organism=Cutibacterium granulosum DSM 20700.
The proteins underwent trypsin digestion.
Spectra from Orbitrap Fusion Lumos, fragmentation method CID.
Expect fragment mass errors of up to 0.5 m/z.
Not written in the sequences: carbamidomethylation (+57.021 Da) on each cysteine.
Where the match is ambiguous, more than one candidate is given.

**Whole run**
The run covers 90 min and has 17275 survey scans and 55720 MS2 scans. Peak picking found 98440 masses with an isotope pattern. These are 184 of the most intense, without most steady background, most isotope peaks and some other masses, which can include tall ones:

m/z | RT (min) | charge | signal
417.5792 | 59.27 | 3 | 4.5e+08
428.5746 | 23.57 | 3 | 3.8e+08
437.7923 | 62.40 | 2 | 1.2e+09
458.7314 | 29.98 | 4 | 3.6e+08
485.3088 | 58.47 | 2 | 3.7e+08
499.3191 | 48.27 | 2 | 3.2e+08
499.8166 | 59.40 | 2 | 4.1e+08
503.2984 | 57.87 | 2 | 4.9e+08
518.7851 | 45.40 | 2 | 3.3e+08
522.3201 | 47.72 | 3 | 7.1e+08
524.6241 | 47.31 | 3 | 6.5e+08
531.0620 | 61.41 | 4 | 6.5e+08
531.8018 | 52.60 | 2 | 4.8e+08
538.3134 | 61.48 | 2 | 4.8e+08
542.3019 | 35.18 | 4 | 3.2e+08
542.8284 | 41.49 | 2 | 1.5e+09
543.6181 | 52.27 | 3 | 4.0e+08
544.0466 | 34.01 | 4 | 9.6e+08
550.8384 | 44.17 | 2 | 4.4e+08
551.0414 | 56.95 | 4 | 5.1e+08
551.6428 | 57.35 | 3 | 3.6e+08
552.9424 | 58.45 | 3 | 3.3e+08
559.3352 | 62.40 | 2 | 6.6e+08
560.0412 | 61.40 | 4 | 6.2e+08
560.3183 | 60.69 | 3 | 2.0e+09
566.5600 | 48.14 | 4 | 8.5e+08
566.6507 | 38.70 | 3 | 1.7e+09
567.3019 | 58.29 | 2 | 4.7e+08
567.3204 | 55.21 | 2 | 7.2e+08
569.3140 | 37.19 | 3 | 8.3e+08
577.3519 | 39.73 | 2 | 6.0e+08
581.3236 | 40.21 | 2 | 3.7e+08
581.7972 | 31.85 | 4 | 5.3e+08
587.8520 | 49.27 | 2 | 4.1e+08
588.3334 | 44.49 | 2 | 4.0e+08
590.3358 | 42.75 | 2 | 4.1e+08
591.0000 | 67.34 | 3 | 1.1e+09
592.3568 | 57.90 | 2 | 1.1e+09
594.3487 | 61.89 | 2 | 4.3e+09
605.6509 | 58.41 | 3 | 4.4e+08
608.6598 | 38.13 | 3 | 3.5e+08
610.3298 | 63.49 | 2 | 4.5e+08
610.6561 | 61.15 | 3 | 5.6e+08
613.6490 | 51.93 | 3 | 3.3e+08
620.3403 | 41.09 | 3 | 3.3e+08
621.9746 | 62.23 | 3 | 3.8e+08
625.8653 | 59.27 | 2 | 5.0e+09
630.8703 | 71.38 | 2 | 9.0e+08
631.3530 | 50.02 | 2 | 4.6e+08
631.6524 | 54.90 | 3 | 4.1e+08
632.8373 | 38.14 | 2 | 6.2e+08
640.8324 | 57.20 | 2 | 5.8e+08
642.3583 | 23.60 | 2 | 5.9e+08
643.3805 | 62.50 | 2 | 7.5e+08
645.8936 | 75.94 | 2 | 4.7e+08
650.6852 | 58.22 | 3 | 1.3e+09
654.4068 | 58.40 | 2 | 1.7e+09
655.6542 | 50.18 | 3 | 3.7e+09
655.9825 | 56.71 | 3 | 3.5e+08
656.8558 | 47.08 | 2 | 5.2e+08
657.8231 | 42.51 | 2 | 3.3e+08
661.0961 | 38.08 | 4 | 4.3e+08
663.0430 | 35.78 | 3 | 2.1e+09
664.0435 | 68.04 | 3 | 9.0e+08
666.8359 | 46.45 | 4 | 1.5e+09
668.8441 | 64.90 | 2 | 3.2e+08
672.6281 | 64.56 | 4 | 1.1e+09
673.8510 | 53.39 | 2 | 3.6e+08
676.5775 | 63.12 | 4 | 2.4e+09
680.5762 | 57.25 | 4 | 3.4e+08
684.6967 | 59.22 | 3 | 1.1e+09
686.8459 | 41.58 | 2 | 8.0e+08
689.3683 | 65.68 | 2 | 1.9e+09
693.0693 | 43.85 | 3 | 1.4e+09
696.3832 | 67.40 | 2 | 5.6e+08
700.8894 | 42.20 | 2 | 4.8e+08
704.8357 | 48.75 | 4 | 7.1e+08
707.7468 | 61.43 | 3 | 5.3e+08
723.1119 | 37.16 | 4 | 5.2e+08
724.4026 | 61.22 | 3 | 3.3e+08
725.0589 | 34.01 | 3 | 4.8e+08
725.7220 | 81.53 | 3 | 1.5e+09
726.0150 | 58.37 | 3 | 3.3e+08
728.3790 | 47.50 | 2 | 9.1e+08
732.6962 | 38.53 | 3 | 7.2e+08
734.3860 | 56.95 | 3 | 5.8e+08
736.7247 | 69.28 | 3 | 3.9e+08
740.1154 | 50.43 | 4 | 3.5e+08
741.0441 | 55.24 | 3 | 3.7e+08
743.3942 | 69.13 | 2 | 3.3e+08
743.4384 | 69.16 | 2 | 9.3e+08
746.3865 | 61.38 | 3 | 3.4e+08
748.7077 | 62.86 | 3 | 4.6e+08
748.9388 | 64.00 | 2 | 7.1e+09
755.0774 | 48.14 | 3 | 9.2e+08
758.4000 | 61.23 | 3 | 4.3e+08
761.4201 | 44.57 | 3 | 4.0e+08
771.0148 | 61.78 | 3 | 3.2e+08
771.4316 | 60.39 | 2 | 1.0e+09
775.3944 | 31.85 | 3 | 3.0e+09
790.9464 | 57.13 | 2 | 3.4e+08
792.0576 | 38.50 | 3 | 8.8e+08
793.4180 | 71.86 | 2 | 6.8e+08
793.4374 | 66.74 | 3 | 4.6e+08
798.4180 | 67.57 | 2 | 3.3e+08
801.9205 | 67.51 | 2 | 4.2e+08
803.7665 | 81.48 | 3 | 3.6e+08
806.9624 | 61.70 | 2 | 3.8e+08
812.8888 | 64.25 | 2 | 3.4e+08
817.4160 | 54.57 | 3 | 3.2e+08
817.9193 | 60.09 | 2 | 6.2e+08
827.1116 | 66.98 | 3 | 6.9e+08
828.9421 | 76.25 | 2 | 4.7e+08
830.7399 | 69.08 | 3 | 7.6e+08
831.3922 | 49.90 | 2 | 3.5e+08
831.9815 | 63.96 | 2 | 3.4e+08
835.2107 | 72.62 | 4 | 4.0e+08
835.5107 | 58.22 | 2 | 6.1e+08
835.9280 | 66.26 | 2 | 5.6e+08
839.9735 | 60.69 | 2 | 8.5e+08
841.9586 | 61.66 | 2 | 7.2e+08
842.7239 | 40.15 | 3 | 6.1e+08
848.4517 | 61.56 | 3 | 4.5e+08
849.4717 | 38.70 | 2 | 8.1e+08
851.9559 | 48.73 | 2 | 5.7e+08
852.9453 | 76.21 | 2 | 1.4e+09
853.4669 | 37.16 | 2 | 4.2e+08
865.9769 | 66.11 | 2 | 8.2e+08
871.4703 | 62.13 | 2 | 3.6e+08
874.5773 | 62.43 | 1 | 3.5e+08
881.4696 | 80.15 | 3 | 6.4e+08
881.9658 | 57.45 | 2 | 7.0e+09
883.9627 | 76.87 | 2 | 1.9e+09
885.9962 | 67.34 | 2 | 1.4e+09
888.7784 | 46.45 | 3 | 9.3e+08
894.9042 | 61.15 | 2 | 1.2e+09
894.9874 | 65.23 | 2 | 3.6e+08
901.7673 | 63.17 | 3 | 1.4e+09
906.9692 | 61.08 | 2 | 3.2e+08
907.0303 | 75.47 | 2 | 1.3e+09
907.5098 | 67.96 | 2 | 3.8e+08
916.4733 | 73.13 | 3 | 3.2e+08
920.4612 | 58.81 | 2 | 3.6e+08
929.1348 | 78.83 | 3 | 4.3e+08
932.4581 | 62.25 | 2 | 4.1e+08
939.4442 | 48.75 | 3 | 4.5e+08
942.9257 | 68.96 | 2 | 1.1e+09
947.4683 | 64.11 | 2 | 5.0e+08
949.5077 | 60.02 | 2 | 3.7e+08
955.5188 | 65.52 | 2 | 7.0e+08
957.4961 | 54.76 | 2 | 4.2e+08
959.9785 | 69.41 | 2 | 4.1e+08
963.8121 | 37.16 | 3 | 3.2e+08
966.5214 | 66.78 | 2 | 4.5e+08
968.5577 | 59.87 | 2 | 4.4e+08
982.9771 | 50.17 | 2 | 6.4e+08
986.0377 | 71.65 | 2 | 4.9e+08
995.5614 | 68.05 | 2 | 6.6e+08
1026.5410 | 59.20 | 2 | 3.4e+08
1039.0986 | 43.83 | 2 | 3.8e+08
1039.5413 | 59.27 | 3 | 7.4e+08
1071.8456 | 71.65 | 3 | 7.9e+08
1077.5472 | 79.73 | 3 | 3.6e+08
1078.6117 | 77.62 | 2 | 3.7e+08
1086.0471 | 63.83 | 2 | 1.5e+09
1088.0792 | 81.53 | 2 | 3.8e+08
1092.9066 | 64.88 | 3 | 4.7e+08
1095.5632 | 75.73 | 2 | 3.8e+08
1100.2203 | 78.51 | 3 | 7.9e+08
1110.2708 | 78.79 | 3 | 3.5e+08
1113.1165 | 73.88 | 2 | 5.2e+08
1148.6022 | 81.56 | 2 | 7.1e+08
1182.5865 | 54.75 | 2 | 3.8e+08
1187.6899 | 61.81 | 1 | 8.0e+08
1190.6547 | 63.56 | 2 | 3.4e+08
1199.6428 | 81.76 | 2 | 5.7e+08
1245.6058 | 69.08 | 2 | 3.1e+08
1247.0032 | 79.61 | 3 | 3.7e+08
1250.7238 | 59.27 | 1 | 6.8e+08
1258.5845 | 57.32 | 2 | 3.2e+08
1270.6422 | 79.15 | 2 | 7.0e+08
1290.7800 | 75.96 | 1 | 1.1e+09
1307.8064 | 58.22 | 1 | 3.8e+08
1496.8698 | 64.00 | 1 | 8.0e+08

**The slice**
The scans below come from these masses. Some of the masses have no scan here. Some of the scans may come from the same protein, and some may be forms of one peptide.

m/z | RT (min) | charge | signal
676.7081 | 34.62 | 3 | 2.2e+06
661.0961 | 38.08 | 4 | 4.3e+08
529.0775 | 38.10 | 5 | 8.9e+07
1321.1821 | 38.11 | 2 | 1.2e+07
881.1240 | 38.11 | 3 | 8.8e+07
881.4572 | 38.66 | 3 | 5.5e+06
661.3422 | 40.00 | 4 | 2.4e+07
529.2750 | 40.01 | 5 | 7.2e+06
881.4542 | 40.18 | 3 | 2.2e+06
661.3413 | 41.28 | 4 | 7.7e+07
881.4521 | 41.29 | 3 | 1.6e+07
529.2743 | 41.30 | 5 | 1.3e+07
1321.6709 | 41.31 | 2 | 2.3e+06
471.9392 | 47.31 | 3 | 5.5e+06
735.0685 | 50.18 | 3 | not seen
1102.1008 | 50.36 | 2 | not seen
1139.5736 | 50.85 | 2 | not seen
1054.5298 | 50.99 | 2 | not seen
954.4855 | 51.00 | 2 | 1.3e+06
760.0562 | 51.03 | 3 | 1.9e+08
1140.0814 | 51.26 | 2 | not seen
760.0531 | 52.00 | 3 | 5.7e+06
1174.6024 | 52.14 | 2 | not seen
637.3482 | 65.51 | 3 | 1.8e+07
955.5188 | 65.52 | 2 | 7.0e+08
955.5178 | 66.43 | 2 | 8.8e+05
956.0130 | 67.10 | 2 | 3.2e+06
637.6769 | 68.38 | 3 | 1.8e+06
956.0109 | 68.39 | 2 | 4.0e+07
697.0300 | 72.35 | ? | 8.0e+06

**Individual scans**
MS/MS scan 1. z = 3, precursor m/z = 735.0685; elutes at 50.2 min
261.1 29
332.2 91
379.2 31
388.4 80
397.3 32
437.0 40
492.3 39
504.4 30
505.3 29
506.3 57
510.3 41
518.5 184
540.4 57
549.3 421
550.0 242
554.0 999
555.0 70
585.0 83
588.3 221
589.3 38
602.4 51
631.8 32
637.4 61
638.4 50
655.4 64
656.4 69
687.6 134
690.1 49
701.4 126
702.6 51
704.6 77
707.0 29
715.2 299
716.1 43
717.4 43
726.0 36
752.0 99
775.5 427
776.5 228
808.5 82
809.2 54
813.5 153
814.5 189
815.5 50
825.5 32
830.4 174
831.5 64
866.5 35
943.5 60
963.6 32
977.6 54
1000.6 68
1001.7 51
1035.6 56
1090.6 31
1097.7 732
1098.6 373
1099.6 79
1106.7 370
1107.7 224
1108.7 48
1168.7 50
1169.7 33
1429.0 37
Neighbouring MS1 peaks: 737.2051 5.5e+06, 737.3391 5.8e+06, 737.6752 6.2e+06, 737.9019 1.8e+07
Matched peaks: y5 = 588.3, y6 = 701.4, y7 = 830.4, y8 = 943.5, y9 = 1000.6, y10 = 1097.7, y10(2+) = 549.3, y11 = 1168.7, y11(2+) = 585.0, y13(2+) = 715.2, b4 = 504.4, b7 = 775.5, b7(2+) = 388.4, b8(2+) = 437.0, b9 = 1035.6, b9(2+) = 518.5, b10 = 1106.7, b10(2+) = 554.0, b11(2+) = 602.4, b13(2+) = 687.6, b14(2+) = 752.0, b15(2+) = 808.5, y7-NH3 = 813.5, y10-H2O(2+) = 540.4, y5 M+1 = 589.3, y6 M+1 = 702.6, b7 M+1 = 776.5, y7 M+1 = 831.5, y9 M+1 = 1001.7, y10 M+1 = 1098.6, b10 M+1 = 1107.7, y11 M+1 = 1169.7
Potential peptides:
  HRLPSLAPYAPGLELPNTEK, secure

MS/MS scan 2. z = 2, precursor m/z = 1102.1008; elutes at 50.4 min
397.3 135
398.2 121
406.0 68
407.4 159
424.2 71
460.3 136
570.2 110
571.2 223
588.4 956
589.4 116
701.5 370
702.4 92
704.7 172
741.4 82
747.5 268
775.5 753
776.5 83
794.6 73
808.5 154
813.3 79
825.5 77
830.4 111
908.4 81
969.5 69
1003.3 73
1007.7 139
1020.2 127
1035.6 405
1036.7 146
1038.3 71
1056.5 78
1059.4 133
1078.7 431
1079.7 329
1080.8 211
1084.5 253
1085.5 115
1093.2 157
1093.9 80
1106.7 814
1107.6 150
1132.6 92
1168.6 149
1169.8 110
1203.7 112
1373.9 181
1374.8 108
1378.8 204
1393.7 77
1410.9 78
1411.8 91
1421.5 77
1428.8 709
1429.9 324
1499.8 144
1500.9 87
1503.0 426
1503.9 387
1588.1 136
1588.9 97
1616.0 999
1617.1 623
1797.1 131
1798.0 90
The same neutral mass as scan 1, at another charge and at about the same time. The peaks in common include that scan's b7, b9, b10, y5, y6, y7 and y11.
Matched peaks: y5 = 588.4, y6 = 701.5, y7 = 830.4, y11 = 1168.6, y13 = 1428.8, y14 = 1499.8, y17 = 1797.1, b3 = 407.4, b6 = 704.7, b7 = 775.5, b9 = 1035.6, b10 = 1106.7, b11 = 1203.7, b13 = 1373.9, b14 = 1503.0, b15 = 1616.0, y13-H2O = 1410.9, y13-NH3 = 1411.8, y14-H2O(2+) = 741.4, a7 = 747.5, a9 = 1007.7, a10 = 1078.7, p-H2O(2+) = 1093.2, p-NH3(2+) = 1093.9, y5 M+1 = 589.4, y6 M+1 = 702.4, b7 M+1 = 776.5, b9 M+1 = 1036.7, b10 M+1 = 1107.6, y11 M+1 = 1169.8, b13 M+1 = 1374.8, y13 M+1 = 1429.9, y14 M+1 = 1500.9, b14 M+1 = 1503.9, b15 M+1 = 1617.1, y17 M+1 = 1798.0
Potential peptides:
  HRLPSLAPYAPGLELPNTEK, probable

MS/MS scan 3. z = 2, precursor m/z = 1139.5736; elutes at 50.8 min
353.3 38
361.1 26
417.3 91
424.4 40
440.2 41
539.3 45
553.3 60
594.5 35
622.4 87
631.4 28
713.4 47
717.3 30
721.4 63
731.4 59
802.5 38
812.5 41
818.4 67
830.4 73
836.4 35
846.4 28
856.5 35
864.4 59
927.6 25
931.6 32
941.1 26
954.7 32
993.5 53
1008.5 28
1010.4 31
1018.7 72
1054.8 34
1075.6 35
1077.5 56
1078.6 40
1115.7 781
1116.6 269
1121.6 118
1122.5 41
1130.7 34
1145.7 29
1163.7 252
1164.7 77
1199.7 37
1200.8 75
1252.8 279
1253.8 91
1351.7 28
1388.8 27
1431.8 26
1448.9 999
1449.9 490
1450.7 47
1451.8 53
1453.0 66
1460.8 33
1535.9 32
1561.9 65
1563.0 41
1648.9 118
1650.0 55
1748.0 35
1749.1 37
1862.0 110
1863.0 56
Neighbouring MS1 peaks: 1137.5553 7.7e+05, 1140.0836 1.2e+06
Matched peaks: y3 = 417.3, y6 = 731.4, y7 = 818.4, y8 = 931.6, y9 = 1018.7, y10 = 1115.7, y11 = 1252.8, y12 = 1351.7, y13 = 1448.9, y14 = 1561.9, y15 = 1648.9, y16 = 1748.0, y17(2+) = 954.7, y19(2+) = 1054.8, b7 = 717.3, b8 = 830.4, b9 = 927.6, b11 = 1163.7, b14 = 1460.8, b18 = 1862.0, y6-H2O = 713.4, y13-NH3 = 1431.8, b4-H2O = 353.3, b8-H2O = 812.5, b10-H2O = 1008.5, b11-H2O = 1145.7, a8 = 802.5, p-H2O(2+) = 1130.7, y10 M+1 = 1116.6, b11 M+1 = 1164.7, y11 M+1 = 1253.8, y13 M+1 = 1449.9, y14 M+1 = 1563.0, y15 M+1 = 1650.0, y16 M+1 = 1749.1, b18 M+1 = 1863.0
Potential peptides:
  VAAECVSLPVHPSLSQADLER, probable

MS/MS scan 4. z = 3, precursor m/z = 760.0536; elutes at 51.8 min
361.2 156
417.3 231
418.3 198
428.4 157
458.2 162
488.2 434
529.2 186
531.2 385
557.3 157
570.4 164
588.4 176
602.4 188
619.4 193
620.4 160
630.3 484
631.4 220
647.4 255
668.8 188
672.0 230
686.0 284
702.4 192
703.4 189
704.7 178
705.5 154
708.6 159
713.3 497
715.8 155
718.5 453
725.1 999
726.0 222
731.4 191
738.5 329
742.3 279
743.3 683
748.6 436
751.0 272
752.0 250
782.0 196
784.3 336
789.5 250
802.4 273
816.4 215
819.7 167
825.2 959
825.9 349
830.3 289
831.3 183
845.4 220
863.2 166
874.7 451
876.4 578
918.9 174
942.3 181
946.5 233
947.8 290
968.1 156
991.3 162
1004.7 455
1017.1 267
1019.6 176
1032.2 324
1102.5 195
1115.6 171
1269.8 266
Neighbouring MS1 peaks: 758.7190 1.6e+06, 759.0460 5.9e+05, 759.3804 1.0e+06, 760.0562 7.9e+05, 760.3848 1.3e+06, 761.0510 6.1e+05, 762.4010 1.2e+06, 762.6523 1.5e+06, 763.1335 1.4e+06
The same neutral mass as scan 3, at another charge. Shared peaks include scan 3's b8, y3, y6 and y10.
Matched peaks: y3 = 417.3, y6 = 731.4, y10 = 1115.6, y13(2+) = 725.1, y15(2+) = 825.2, y16(2+) = 874.7, b5 = 531.2, b6 = 630.3, b8 = 830.3, a8 = 802.4, b6 M+1 = 631.4, b8 M+1 = 831.3
Potential peptides:
  VAAECVSLPVHPSLSQADLER, favoured

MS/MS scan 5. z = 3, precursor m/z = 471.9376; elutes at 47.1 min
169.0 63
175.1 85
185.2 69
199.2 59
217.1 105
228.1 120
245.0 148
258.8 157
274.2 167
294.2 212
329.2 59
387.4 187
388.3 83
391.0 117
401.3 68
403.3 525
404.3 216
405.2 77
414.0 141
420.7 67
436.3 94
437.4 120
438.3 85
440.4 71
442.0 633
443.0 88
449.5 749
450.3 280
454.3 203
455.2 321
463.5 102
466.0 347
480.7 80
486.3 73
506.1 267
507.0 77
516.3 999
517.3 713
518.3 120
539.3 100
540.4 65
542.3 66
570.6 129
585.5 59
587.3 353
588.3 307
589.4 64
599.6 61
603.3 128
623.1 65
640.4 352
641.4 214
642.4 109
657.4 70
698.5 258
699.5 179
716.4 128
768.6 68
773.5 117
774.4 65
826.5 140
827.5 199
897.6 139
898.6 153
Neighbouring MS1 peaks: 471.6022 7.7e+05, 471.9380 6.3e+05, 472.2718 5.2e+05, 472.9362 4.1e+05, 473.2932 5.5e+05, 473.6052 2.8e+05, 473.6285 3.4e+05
Matched peaks: nothing assigned
Potential peptides: not identified

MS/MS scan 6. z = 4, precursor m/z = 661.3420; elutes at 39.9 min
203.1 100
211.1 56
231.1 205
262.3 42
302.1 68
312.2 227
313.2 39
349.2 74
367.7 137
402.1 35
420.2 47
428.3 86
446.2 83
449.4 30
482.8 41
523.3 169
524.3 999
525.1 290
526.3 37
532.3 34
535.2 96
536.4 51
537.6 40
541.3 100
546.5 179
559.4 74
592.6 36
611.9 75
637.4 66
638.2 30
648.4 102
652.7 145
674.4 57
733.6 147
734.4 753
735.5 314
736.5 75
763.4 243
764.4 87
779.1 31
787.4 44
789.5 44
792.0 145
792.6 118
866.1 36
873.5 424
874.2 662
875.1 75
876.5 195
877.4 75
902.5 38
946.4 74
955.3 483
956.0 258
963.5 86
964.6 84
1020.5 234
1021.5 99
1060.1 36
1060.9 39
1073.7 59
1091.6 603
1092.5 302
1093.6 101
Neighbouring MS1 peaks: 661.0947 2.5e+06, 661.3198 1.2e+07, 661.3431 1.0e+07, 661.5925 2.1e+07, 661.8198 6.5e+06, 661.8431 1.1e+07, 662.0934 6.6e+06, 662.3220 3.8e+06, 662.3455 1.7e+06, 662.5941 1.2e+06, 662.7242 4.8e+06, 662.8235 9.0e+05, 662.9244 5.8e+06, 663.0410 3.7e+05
Matched peaks: y2 = 312.2, y4 = 524.3, y5 = 637.4, y6 = 734.4, y6(2+) = 367.7, y7(2+) = 449.4, y11(2+) = 652.7, b5 = 532.3, b7 = 789.5, b11(3+) = 428.3, b15(2+) = 792.0, b16(2+) = 873.5, b17(2+) = 955.3, b19(2+) = 1060.1, b14-H2O(2+) or b20-H2O(3+) = 733.6, y4 M+1 = 525.1, y5 M+1 = 638.2, y6 M+1 = 735.5
Potential peptides:
  FVTALKEEHQVGSGVYYPIPN(deam)HR, probable

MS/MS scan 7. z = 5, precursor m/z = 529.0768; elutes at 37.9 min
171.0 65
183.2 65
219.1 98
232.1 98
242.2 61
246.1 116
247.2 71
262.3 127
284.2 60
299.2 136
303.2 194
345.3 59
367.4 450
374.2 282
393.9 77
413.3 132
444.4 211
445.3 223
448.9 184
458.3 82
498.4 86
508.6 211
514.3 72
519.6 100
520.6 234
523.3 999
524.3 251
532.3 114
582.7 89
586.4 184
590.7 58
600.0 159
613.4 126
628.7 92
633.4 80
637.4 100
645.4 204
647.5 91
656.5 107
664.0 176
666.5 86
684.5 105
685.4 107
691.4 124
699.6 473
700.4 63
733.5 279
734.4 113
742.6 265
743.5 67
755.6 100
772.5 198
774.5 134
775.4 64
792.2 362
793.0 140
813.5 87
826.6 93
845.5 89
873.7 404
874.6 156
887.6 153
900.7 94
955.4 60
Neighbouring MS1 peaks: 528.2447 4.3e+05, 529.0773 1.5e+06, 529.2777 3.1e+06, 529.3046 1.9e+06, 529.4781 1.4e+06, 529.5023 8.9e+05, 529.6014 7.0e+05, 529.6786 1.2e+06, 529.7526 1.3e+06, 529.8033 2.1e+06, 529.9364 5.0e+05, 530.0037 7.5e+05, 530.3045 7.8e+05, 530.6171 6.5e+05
Against scan 6, the neutral mass is about 0.99 Da lighter. Shared peaks include scan 6's b5, b15(2+), b16(2+), b17(2+), y6(2+) and y7(2+).
Matched peaks: y4 = 523.3, y4(2+) = 262.3, y6(2+) = 367.4, y7(2+) = 448.9, b5 = 532.3, b14(2+) = 742.6, b15(2+) = 792.2, b16(2+) = 873.7, b17(2+) = 955.4, b5-H2O = 514.3, b7-NH3 = 772.5, a2 = 219.1, y6 or b14-H2O(2+) = 733.5, y4 M+1 = 524.3
Potential peptides:
  FVTALKEEHQVGSGVYYPIPNHR, probable

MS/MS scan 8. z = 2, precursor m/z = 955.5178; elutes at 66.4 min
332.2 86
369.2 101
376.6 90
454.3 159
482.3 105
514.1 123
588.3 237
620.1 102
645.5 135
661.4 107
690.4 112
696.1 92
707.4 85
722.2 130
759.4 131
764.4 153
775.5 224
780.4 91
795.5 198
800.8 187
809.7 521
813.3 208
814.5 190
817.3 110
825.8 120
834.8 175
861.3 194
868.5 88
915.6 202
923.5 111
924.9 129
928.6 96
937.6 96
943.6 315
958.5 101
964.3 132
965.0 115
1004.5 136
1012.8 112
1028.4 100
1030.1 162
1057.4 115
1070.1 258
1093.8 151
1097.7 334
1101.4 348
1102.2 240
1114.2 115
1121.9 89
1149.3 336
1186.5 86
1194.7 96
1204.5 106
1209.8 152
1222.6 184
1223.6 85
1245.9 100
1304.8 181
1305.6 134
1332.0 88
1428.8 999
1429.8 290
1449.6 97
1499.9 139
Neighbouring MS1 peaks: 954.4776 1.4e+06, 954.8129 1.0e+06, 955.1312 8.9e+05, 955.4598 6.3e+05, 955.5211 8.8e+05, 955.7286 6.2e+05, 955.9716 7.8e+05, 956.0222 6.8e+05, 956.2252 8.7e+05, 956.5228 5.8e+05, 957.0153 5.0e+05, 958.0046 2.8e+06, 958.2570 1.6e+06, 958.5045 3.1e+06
Against scan 1, this peptide measures about 293.16 Da lighter. Shared peaks include that scan's y5, y8 and y10. Shifted by that mass: that scan's b7 to 482.3 (b5 here).
Matched peaks: y5 = 588.3, y8 = 943.6, y10 = 1097.7, y12 = 1332.0, y13 = 1428.8, y14 = 1499.9, b5 = 482.3, b12 = 1209.8, b8-H2O = 795.5, b13-H2O = 1304.8, a5 = 454.3, b8 or y7-NH3 = 813.3, b13-H2O M+1 = 1305.6, y13 M+1 = 1429.8
Potential peptides:
  LPSLAPYAPGLELPNTEK, probable

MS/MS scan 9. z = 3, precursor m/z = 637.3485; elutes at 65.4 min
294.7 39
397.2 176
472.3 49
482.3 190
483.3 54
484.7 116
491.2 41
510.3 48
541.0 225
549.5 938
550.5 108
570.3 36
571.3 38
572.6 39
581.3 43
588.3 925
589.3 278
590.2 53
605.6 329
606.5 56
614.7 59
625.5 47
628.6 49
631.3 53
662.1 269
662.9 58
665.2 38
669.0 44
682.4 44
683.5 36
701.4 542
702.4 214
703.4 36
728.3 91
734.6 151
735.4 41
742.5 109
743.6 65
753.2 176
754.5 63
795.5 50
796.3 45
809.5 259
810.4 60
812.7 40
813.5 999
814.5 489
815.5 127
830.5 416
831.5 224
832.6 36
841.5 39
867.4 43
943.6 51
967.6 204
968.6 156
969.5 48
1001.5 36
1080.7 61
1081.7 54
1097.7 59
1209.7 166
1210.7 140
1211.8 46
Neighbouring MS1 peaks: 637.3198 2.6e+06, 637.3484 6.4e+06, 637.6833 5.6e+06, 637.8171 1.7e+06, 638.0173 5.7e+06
Same neutral mass as scan 8, at another charge. The peaks in common include scan 8's b5, b12, y5, y8 and y10.
Matched peaks: y4 = 491.2, y5 = 588.3, y5(2+) = 294.7, y6 = 701.4, y7 = 830.5, y8 = 943.6, y8(2+) = 472.3, y10 = 1097.7, y10(2+) = 549.5, b5 = 482.3, b7 = 742.5, b8 = 813.5, b10 = 967.6, b10(2+) = 484.7, b11 = 1080.7, b11(2+) = 541.0, b12 = 1209.7, b12(2+) = 605.6, b13(2+) = 662.1, y5-H2O = 570.3, y16-H2O(2+) = 841.5, b8-H2O = 795.5, b5 M+1 = 483.3, y5 M+1 = 589.3, y6 M+1 = 702.4, b7 M+1 = 743.6, b8 M+1 = 814.5, y7 M+1 = 831.5, b10 M+1 = 968.6, b12 M+1 = 1210.7
Potential peptides:
  LPSLAPYAPGLELPNTEK, probable

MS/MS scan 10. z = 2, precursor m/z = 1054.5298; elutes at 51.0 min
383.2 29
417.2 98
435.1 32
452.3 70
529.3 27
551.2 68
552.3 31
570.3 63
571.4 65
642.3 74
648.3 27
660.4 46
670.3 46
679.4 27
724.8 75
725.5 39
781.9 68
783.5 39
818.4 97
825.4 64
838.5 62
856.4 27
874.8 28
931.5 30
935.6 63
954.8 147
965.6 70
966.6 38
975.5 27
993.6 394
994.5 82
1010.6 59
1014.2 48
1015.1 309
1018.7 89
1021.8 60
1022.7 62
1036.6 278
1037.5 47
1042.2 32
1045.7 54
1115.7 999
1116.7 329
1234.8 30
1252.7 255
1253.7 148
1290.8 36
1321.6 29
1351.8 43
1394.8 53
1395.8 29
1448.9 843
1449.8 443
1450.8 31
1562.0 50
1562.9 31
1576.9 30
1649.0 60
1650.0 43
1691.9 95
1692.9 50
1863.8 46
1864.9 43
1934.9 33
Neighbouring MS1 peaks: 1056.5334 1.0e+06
Against scan 3, the neutral mass is about 170.09 Da lighter. The peaks in common include scan 3's y9, y10, y11, y12, y13, y14, y15 and y17(2+). Moved by the same mass: that scan's b8 to 660.4 (b6 here), b11 to 993.6 (b9 here), b14 to 1290.8 (b12 here), b18 to 1691.9 (b16 here).
Matched peaks: y3 = 417.2, y7 = 818.4, y8 = 931.5, y9 = 1018.7, y10 = 1115.7, y11 = 1252.7, y12 = 1351.8, y13 = 1448.9, y14 = 1562.0, y15 = 1649.0, y17(2+) = 954.8, b6 = 660.4, b8 = 856.4, b9 = 993.6, b12 = 1290.8, b15 = 1576.9, b16 = 1691.9, y11-H2O = 1234.8, b5-H2O = 529.3, b6-H2O = 642.3, b8-H2O = 838.5, b9-H2O = 975.5, a9 = 965.6, p-H2O(2+) = 1045.7, b9 M+1 = 994.5, y10 M+1 = 1116.7, y11 M+1 = 1253.7, y13 M+1 = 1449.8, y14 M+1 = 1562.9, y15 M+1 = 1650.0, b16 M+1 = 1692.9
Potential peptides:
  AECVSLPVHPSLSQADLER, secure

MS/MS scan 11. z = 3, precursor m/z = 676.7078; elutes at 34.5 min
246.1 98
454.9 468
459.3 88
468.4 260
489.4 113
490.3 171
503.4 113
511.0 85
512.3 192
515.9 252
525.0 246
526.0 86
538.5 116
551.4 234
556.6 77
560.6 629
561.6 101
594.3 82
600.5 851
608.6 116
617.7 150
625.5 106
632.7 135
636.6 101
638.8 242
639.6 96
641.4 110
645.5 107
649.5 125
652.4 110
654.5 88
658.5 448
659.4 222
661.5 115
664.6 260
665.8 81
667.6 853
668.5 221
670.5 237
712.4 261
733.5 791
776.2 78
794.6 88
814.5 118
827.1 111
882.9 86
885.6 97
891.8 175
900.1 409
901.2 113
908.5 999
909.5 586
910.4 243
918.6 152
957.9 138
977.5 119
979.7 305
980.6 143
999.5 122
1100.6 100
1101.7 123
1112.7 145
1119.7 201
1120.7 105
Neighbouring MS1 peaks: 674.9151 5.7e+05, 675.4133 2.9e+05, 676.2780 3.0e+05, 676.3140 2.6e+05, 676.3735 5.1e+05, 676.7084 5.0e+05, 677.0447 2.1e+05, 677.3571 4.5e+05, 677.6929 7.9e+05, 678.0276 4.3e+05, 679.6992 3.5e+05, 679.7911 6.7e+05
Matched peaks: y2 = 246.1, y4 = 512.3, y5 = 625.5, y6 = 712.4, y8 = 908.5, y8(2+) = 454.9, y9 = 979.7, y9(2+) = 490.3, y15(2+) = 794.6, y18(2+) = 957.9, b9(2+) = 468.4, b10(2+) = 525.0, b11 = 1119.7, b11(2+) = 560.6, b13(2+) = 658.5, b16(2+) = 827.1, b17(2+) = 891.8, y17-H2O(2+) = 900.1, b9-H2O(2+) = 459.3, b10-H2O(2+) = 515.9, b11-H2O = 1101.7, b13-H2O(2+) = 649.5, p-H2O(3+) = 670.5, y8 M+1 = 909.5, y9 M+1 = 980.6, b11 M+1 = 1120.7
Potential peptides:
  IPTQSGLHTLAPVSIHEAR selected as M+1, probable

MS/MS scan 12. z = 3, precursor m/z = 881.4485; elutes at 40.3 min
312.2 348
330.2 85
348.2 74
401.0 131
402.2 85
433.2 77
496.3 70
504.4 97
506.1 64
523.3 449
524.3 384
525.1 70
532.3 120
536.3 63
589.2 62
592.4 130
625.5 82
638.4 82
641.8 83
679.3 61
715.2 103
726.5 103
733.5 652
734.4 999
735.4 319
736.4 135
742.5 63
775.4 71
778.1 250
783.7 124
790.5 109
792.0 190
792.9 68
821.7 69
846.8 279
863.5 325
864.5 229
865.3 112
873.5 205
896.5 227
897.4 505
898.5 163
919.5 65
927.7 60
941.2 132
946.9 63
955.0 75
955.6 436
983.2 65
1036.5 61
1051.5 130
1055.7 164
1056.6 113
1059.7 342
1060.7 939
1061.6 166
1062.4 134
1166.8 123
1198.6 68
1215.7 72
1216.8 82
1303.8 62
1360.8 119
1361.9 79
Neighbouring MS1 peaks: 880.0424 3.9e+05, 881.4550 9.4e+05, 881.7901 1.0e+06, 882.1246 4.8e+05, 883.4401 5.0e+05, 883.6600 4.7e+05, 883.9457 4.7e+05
Same neutral mass as scan 6, in a different charge state and at about the same time. The peaks in common include scan 6's b5, b15(2+), b16(2+), b17(2+), y2, y4 and y6.
Matched peaks: y2 = 312.2, y4 = 524.3, y6 = 734.4, y7 = 897.4, y10 = 1216.8, y11 = 1303.8, y12 = 1360.8, y16(2+) = 927.7, b3 = 348.2, b5 = 532.3, b10(2+) = 592.4, b11(2+) = 641.8, b14(2+) = 742.5, b15(2+) = 792.0, b16(2+) = 873.5, b17(2+) = 955.0, b21(3+) = 778.1, y17-H2O(2+) = 983.2, b3-H2O = 330.2, a5 = 504.4, y4 M+1 = 525.1, y6 M+1 = 735.4, y7 M+1 = 898.5, y12 M+1 = 1361.9
Potential peptides:
  FVTALKEEHQVGSGVYYPIPN(deam)HR, probable

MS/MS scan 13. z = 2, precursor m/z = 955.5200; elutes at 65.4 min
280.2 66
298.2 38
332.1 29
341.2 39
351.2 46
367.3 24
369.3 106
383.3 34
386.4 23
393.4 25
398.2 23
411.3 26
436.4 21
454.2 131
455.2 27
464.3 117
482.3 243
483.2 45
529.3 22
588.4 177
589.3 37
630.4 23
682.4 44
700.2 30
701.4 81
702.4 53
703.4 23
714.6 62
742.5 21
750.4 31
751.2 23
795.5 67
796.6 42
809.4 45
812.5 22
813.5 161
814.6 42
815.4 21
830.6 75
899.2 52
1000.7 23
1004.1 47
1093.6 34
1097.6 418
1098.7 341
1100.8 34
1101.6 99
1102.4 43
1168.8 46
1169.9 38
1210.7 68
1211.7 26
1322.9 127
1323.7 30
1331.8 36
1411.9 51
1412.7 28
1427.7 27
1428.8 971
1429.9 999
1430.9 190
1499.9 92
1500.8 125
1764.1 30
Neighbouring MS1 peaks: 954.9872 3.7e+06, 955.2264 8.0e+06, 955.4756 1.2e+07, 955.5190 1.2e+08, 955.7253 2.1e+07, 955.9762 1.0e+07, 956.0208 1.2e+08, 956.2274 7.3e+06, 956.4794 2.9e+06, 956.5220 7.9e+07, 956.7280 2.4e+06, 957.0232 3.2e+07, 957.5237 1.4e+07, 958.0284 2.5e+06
Same neutral mass as scan 9, at another charge and at about the same time. The peaks in common include scan 9's b5, b7, b8, y5, y6, y7 and y10.
Matched peaks: y5 = 588.4, y6 = 701.4, y7 = 830.6, y9 = 1000.7, y10 = 1097.6, y11 = 1168.8, y12 = 1331.8, y13 = 1428.8, y14 = 1499.9, y17(2+) = 899.2, b3 = 298.2, b4 = 411.3, b5 = 482.3, b7 = 742.5, b8 = 813.5, b13 = 1322.9, b17 = 1764.1, y7-H2O = 812.5, y13-NH3 = 1411.9, b3-H2O = 280.2, b4-H2O = 393.4, b5-H2O = 464.3, b8-H2O = 795.5, a4 = 383.3, a7 = 714.6, b5 M+1 = 483.2, y5 M+1 = 589.3, b8 M+1 = 814.6, y10 M+1 = 1098.7, y11 M+1 = 1169.9, y13-NH3 M+1 = 1412.7, y13 M+1 = 1429.9
Potential peptides:
  LPSLAPYAPGLELPNTEK, secure

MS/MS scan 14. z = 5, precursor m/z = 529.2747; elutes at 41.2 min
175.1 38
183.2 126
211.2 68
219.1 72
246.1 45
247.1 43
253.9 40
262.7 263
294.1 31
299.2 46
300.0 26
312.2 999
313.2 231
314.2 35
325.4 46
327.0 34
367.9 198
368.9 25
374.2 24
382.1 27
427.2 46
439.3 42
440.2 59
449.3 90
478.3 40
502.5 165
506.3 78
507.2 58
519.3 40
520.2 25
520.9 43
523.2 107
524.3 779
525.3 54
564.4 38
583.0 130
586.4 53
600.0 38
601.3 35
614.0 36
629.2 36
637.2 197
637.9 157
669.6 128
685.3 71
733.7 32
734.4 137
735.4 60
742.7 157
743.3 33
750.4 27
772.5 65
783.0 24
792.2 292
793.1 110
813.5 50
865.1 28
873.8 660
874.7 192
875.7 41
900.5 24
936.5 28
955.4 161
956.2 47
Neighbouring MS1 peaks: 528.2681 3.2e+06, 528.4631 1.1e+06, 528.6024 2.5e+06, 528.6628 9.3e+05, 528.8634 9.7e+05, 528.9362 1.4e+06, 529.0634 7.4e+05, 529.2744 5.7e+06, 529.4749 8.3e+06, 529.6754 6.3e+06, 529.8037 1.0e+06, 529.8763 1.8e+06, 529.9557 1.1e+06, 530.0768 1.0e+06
Same neutral mass as scan 6, in a different charge state. The peaks in common include that scan's b15(2+), b16(2+), b17(2+), y2, y4, y6, y6(2+) and y7(2+).
Matched peaks: y1 = 175.1, y2 = 312.2, y3 = 427.2, y4 = 524.3, y4(2+) = 262.7, y6 = 734.4, y6(2+) = 367.9, y7(2+) = 449.3, b14(2+) = 742.7, b15(2+) = 792.2, b16(2+) = 873.8, b16(3+) = 583.0, b17(2+) = 955.4, b18(3+) = 669.6, y4-H2O = 506.3, b8-H2O = 900.5, a2 = 219.1, y5 or b17(3+) = 637.2, y4 M+1 = 525.3, y6 M+1 = 735.4
Potential peptides:
  FVTALKEEHQVGSGVYYPIPN(deam)HR, probable

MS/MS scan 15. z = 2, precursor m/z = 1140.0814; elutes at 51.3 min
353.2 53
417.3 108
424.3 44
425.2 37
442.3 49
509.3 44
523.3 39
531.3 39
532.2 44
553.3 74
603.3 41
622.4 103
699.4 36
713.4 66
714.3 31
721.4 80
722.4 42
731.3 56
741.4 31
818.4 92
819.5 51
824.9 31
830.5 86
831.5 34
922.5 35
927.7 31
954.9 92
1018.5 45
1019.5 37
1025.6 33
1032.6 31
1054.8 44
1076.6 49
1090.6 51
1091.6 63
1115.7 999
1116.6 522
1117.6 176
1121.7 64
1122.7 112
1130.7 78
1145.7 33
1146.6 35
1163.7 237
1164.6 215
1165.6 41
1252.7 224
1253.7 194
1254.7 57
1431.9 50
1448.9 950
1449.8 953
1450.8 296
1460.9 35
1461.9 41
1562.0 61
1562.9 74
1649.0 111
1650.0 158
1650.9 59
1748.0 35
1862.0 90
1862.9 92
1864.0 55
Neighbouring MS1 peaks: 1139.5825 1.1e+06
Matched peaks: y3 = 417.3, y4 = 532.2, y5 = 603.3, y7 = 818.4, y9 = 1018.5, y10 = 1115.7, y11 = 1252.7, y13 = 1448.9, y14 = 1562.0, y15 = 1649.0, y16 = 1748.0, y17(2+) = 954.9, y19(2+) = 1054.8, b5 = 531.3, b8 = 830.5, b9 = 927.7, b11 = 1163.7, b14 = 1460.9, b18 = 1862.0, y6-H2O = 713.4, y13-NH3 = 1431.9, b4-H2O = 353.2, b7-H2O = 699.4, b11-H2O = 1145.7, b11-NH3 = 1146.6, p-H2O(2+) = 1130.7, y6-H2O M+1 = 714.3, y7 M+1 = 819.5, b8 M+1 = 831.5, y9 M+1 = 1019.5, y10 M+1 = 1116.6, b11 M+1 = 1164.6, y11 M+1 = 1253.7, y13 M+1 = 1449.8, y14 M+1 = 1562.9, b18 M+1 = 1862.9
Potential peptides:
  VAAECVSLPVHPSLSQADLER selected as M+1, secure

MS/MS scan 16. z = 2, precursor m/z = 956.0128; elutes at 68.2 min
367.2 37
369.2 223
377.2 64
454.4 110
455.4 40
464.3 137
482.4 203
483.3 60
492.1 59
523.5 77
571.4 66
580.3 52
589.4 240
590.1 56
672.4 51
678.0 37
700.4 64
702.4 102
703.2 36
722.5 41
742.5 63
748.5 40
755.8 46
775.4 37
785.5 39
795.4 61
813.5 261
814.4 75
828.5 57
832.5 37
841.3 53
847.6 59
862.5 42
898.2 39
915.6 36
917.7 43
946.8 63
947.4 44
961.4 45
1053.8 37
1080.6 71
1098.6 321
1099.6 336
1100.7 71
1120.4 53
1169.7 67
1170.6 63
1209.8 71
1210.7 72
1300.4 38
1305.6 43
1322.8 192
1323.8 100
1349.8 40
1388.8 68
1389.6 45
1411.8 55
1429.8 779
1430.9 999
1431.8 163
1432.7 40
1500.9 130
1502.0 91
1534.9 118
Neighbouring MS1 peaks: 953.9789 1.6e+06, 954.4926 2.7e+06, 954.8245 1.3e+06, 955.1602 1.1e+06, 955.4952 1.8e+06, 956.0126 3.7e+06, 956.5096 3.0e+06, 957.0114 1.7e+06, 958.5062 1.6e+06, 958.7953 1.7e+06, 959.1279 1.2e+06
Compared with scan 13, this peptide measures about 0.99 Da heavier. The peaks in common include scan 13's b5, b7, b8 and b13.
Matched peaks: y3 = 377.2, y5 = 589.4, y6 = 702.4, y10 = 1098.6, y11 = 1169.7, y13 = 1429.8, y14 = 1500.9, b5 = 482.4, b7 = 742.5, b8 = 813.5, b12 = 1209.8, b13 = 1322.8, b15 = 1534.9, y5-H2O = 571.4, y13-H2O = 1411.8, b5-H2O = 464.3, b8-H2O = 795.4, a5 = 454.4, a8 = 785.5, b5 M+1 = 483.3, y6 M+1 = 703.2, y11 M+1 = 1170.6, b13 M+1 = 1323.8, y14 M+1 = 1502.0
Potential peptides:
  LPSLAPYAPGLELPN(deam)TEK, secure

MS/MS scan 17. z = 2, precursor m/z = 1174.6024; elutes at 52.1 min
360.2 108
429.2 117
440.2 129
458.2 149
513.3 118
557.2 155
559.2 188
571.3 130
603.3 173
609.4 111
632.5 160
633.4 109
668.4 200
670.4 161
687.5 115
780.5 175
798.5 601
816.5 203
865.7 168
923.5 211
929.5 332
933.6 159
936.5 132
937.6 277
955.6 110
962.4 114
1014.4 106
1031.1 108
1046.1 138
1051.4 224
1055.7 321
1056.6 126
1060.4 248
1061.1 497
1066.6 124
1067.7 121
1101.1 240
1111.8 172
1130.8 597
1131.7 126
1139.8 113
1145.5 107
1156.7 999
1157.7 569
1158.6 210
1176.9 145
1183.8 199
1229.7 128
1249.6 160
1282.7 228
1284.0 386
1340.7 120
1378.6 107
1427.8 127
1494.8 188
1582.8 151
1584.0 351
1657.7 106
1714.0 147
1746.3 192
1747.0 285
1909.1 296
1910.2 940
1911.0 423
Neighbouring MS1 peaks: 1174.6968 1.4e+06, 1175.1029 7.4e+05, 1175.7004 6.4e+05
Relative to scan 12, this peptide measures about 294.13 Da lighter. Moved by the same mass, divided by the ion's charge: scan 12's y6 to 440.2 (y4 here), y7 to 603.3 (y5 here), y12 to 1066.6 (y10 here), y16(2+) to 780.5 (y14(2+) here).
Matched peaks: y4 = 440.2, y5 = 603.3, y7 = 865.7, y10 = 1066.6, y14(2+) = 780.5, b9 = 1055.7, b10 = 1183.8, b11 = 1282.7, b15 = 1582.8, b17 = 1909.1, b19(2+) = 1060.4, a6 = 632.5, b9 M+1 = 1056.6
Potential peptides:
  FVTALKEEHQVGSGVYYPIPN, secure

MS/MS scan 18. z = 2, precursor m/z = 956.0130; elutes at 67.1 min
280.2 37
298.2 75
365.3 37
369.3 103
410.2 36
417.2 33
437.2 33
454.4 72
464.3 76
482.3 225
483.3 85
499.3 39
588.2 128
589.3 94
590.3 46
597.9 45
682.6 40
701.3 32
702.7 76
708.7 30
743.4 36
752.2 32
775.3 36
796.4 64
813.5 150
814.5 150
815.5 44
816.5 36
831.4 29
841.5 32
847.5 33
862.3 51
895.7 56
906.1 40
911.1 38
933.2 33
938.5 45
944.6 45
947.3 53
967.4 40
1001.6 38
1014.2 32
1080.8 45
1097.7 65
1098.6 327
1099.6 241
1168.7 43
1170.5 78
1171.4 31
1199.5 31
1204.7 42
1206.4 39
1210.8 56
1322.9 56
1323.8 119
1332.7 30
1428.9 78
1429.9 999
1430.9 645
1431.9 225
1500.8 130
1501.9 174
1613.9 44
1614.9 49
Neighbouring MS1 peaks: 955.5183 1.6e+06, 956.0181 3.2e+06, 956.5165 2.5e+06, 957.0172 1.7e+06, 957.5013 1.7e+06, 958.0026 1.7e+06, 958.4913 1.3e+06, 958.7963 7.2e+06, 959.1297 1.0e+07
The same precursor as scan 16. The peaks in common include that scan's b5, b8, b13, y10, y13 and y14.
Matched peaks: y7 = 831.4, y8 = 944.6, y9 = 1001.6, y10 = 1098.6, y12 = 1332.7, y13 = 1429.9, y14 = 1500.8, y15 = 1613.9, b3 = 298.2, b5 = 482.3, b8 = 813.5, b13 = 1322.9, y7-NH3 = 814.5, b3-H2O = 280.2, b5-H2O = 464.3, a5 = 454.4, b5 M+1 = 483.3, y7-NH3 M+1 = 815.5, y10 M+1 = 1099.6, y13 M+1 = 1430.9, y15 M+1 = 1614.9
Potential peptides:
  LPSLAPYAPGLELPN(deam)TEK, favoured

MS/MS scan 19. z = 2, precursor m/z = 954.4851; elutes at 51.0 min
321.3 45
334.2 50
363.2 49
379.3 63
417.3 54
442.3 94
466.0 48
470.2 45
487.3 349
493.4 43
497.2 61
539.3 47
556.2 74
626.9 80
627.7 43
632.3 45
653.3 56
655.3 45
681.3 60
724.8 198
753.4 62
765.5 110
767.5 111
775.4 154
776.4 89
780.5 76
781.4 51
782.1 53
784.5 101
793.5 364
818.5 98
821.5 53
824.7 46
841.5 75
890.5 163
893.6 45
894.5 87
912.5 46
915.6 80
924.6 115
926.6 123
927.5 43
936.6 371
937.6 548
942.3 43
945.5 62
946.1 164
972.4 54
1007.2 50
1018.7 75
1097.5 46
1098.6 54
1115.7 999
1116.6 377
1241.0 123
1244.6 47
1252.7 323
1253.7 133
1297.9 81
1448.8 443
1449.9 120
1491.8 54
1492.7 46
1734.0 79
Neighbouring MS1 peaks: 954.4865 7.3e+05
Relative to scan 10, the neutral mass is about 200.09 Da lighter. Shared peaks include that scan's y3, y7, y10, y11 and y13. Shifted by that mass: that scan's b9 to 793.5 (b7 here), b16 to 1491.8 (b14 here).
Matched peaks: y3 = 417.3, y7 = 818.5, y10 = 1115.7, y11 = 1252.7, y11(2+) = 626.9, y13 = 1448.8, y13(2+) = 724.8, b7 = 793.5, b8 = 890.5, b14 = 1491.8, b16 = 1734.0, y10-H2O = 1097.5, y10-NH3 = 1098.6, b4-H2O = 442.3, b5-H2O = 539.3, b7-H2O = 775.4, a7 = 765.5, p-H2O(2+) = 945.5, b7-H2O M+1 = 776.4, y10 M+1 = 1116.6, y11 M+1 = 1253.7, y13 M+1 = 1449.9, b14 M+1 = 1492.7
Potential peptides:
  CVSLPVHPSLSQADLER, secure

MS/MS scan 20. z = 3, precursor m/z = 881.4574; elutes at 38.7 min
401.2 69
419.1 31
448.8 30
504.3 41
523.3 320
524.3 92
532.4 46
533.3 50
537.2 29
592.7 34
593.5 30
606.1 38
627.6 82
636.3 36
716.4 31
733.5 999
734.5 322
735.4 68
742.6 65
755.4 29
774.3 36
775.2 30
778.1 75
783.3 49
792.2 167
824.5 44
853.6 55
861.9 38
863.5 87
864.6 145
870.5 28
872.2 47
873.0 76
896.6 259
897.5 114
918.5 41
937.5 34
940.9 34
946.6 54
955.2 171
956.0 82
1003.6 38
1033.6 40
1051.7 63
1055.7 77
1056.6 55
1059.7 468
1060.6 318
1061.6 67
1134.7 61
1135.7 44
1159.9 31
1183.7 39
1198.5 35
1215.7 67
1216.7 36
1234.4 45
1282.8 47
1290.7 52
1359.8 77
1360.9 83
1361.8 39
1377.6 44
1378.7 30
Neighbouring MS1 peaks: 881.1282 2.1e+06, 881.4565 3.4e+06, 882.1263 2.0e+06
Matched peaks: y4 = 523.3, y6 = 733.5, y7 = 896.6, y8 = 1059.7, y10 = 1215.7, y12 = 1359.8, b5 = 532.4, b8 = 918.5, b10 = 1183.7, b11 = 1282.8, b14(2+) = 742.6, b15(2+) = 792.2, b17(2+) = 955.2, b18(2+) = 1003.6, y6-NH3 = 716.4, b16-H2O(2+) = 864.6, y4 M+1 = 524.3, y6 M+1 = 734.5, y7 M+1 = 897.5, y8 M+1 = 1060.6, y10 M+1 = 1216.7
Potential peptides:
  FVTALKEEHQVGSGVYYPIPNHR selected as M+1, probable

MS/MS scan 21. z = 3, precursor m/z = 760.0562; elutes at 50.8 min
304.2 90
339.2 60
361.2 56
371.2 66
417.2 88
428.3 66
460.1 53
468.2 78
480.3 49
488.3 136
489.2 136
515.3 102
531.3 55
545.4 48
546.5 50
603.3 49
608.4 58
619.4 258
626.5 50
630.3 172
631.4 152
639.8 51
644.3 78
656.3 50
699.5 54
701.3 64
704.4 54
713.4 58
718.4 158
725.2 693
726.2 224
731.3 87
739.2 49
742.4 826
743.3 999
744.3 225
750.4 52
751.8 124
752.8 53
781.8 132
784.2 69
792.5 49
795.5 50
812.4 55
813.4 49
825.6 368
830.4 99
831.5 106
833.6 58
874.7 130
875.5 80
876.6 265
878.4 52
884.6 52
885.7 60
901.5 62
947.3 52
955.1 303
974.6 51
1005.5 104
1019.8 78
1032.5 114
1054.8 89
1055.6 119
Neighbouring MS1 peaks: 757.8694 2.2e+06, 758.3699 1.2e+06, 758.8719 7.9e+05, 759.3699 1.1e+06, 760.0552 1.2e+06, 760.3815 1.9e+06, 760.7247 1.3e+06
Same neutral mass as scan 3, at another charge and at about the same time. Recurring here: scan 3's b8, y3, y6 and y19(2+).
Matched peaks: y2 = 304.2, y3 = 417.2, y5 = 603.3, y6 = 731.3, y13(2+) = 725.2, y14(2+) = 781.8, y16(2+) = 874.7, y19(2+) = 1054.8, b4 = 371.2, b5 = 531.3, b6 = 630.3, b8 = 830.4, y6-H2O = 713.4, b8-H2O = 812.4
Potential peptides:
  VAAECVSLPVHPSLSQADLER, secure

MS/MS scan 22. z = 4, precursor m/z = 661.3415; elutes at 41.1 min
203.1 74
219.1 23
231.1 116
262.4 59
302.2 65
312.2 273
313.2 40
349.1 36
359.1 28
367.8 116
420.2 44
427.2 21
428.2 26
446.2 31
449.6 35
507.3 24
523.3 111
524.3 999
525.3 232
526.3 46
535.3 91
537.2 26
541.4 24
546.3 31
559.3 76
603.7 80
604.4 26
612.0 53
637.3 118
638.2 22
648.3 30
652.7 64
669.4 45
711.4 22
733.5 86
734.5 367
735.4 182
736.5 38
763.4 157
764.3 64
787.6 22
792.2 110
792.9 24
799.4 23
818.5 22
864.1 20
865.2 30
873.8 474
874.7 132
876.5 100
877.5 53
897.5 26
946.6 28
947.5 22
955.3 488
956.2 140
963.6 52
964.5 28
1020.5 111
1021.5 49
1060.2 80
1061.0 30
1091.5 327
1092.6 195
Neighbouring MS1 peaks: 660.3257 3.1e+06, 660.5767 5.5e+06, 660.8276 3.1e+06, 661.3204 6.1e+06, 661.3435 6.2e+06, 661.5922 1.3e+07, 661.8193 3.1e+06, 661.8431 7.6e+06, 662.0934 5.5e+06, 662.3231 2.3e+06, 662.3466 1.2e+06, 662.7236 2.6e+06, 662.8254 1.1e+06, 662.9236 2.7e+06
Same neutral mass as scan 14, at another charge and at about the same time. Shared peaks include scan 14's b15(2+), b16(2+), b17(2+), y2, y3, y4, y6 and y6(2+).
Matched peaks: y2 = 312.2, y3 = 427.2, y4 = 524.3, y5 = 637.3, y6 = 734.5, y6(2+) = 367.8, y7 = 897.5, b15(2+) = 792.2, b16(2+) = 873.8, b17(2+) = 955.3, b19(2+) = 1060.2, a2 = 219.1, y4 M+1 = 525.3, y5 M+1 = 638.2, y6 M+1 = 735.4
Potential peptides:
  FVTALKEEHQVGSGVYYPIPN(deam)HR, favoured
  FVTALKEEHQVGSGVYYPIPNHR(cit), outside chance
Too few site-determining ions to place the modification firmly.

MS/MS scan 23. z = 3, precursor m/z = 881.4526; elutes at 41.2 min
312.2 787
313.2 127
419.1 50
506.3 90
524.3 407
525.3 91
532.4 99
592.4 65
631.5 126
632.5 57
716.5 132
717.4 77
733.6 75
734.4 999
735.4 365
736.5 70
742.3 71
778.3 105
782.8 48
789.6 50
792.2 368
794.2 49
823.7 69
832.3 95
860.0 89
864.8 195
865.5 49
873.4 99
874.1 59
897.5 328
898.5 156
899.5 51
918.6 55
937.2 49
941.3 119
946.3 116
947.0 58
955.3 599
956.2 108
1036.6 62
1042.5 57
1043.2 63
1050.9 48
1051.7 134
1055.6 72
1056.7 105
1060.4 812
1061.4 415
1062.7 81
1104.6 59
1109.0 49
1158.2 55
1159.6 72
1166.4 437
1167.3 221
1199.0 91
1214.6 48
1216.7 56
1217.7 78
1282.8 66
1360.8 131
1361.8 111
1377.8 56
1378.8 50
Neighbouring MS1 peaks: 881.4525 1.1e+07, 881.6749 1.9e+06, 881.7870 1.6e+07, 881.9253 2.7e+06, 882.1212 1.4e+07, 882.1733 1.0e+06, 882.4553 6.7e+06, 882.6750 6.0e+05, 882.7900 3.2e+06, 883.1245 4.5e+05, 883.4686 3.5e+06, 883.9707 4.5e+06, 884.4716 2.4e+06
Same neutral mass as scan 14, at another charge and at about the same time. Recurring here: that scan's b15(2+), b16(2+), b17(2+), y2, y4 and y6.
Matched peaks: y2 = 312.2, y4 = 524.3, y6 = 734.4, y7 = 897.5, y9 = 1159.6, y10 = 1216.7, y12 = 1360.8, y21(2+) = 1199.0, b4 = 419.1, b5 = 532.4, b7 = 789.6, b8 = 918.6, b9 = 1055.6, b10(2+) = 592.4, b11 = 1282.8, b15(2+) = 792.2, b16(2+) = 873.4, b17(2+) = 955.3, b21(2+) = 1166.4, y4-H2O = 506.3, y6-H2O = 716.5, y8-H2O = 1042.5, b16-H2O(2+) = 864.8, b17-H2O(2+) = 946.3, b19(2+) or y8 = 1060.4, y4 M+1 = 525.3, y6 M+1 = 735.4, y7 M+1 = 898.5, y12 M+1 = 1361.8
Potential peptides:
  FVTALKEEHQVGSGVYYPIPN(deam)HR, probable

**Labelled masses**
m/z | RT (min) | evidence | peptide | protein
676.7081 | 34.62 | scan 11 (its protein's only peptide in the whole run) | IPTQSGLHTLAPVSIHEAR selected as M+1 | Methionine synthase, vitamin-B12 independent (U1GIS6) (rests on one peptide)
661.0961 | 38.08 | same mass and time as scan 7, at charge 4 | FVTALKEEHQVGSGVYYPIPNHR | Aminotransferase DegT (A0A9X5LTF0)
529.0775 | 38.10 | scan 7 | FVTALKEEHQVGSGVYYPIPNHR | Aminotransferase DegT (A0A9X5LTF0)
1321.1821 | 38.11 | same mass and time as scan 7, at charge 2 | FVTALKEEHQVGSGVYYPIPNHR | Aminotransferase DegT (A0A9X5LTF0)
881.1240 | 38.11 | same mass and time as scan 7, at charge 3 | FVTALKEEHQVGSGVYYPIPNHR | Aminotransferase DegT (A0A9X5LTF0)
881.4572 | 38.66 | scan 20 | FVTALKEEHQVGSGVYYPIPNHR selected as M+1 | Aminotransferase DegT (A0A9X5LTF0)
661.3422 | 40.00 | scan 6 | FVTALKEEHQVGSGVYYPIPN(deam)HR | Aminotransferase DegT (A0A9X5LTF0)
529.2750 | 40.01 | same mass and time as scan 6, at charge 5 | FVTALKEEHQVGSGVYYPIPN(deam)HR | Aminotransferase DegT (A0A9X5LTF0)
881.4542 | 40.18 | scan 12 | FVTALKEEHQVGSGVYYPIPN(deam)HR | Aminotransferase DegT (A0A9X5LTF0)
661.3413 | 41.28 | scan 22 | FVTALKEEHQVGSGVYYPIPN(deam)HR (site uncertain) | Aminotransferase DegT (A0A9X5LTF0)
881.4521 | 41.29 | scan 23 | FVTALKEEHQVGSGVYYPIPN(deam)HR | Aminotransferase DegT (A0A9X5LTF0)
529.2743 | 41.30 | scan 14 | FVTALKEEHQVGSGVYYPIPN(deam)HR | Aminotransferase DegT (A0A9X5LTF0)
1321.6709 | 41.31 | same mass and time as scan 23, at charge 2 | FVTALKEEHQVGSGVYYPIPN(deam)HR | Aminotransferase DegT (A0A9X5LTF0)
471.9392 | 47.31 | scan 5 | unknown | -
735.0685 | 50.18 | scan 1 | HRLPSLAPYAPGLELPNTEK | Aminotransferase DegT (A0A9X5LTF0)
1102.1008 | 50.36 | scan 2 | HRLPSLAPYAPGLELPNTEK | Aminotransferase DegT (A0A9X5LTF0)
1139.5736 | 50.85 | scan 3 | VAAECVSLPVHPSLSQADLER | Aminotransferase DegT (A0A9X5LTF0)
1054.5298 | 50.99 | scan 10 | AECVSLPVHPSLSQADLER | Aminotransferase DegT (A0A9X5LTF0)
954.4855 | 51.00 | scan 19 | CVSLPVHPSLSQADLER | Aminotransferase DegT (A0A9X5LTF0)
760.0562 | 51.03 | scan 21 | VAAECVSLPVHPSLSQADLER | Aminotransferase DegT (A0A9X5LTF0)
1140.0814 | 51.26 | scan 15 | VAAECVSLPVHPSLSQADLER selected as M+1 | Aminotransferase DegT (A0A9X5LTF0)
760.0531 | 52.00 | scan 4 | VAAECVSLPVHPSLSQADLER (uncertain) | Aminotransferase DegT (A0A9X5LTF0), if the peptide is right
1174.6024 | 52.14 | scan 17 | FVTALKEEHQVGSGVYYPIPN | Aminotransferase DegT (A0A9X5LTF0)
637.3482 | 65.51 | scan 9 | LPSLAPYAPGLELPNTEK | Aminotransferase DegT (A0A9X5LTF0)
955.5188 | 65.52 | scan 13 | LPSLAPYAPGLELPNTEK | Aminotransferase DegT (A0A9X5LTF0)
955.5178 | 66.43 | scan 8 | LPSLAPYAPGLELPNTEK | Aminotransferase DegT (A0A9X5LTF0)
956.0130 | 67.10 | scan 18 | LPSLAPYAPGLELPN(deam)TEK (uncertain) | Aminotransferase DegT (A0A9X5LTF0), if the peptide is right
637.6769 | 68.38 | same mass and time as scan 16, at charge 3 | LPSLAPYAPGLELPN(deam)TEK | Aminotransferase DegT (A0A9X5LTF0)
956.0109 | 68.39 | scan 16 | LPSLAPYAPGLELPN(deam)TEK | Aminotransferase DegT (A0A9X5LTF0)
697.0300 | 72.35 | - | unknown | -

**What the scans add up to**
- Scans 1, 2, 3, 6, 7, 8, 9, 10, 12, 13, 14, 15, 16, 17, 19, 20, 21, 22 and 23: 7 peptides of Aminotransferase DegT (L860_08845, A0A9X5LTF0). These scans cover residues 296-357 of its 370 residues. Scans 4 and 18 may belong here too.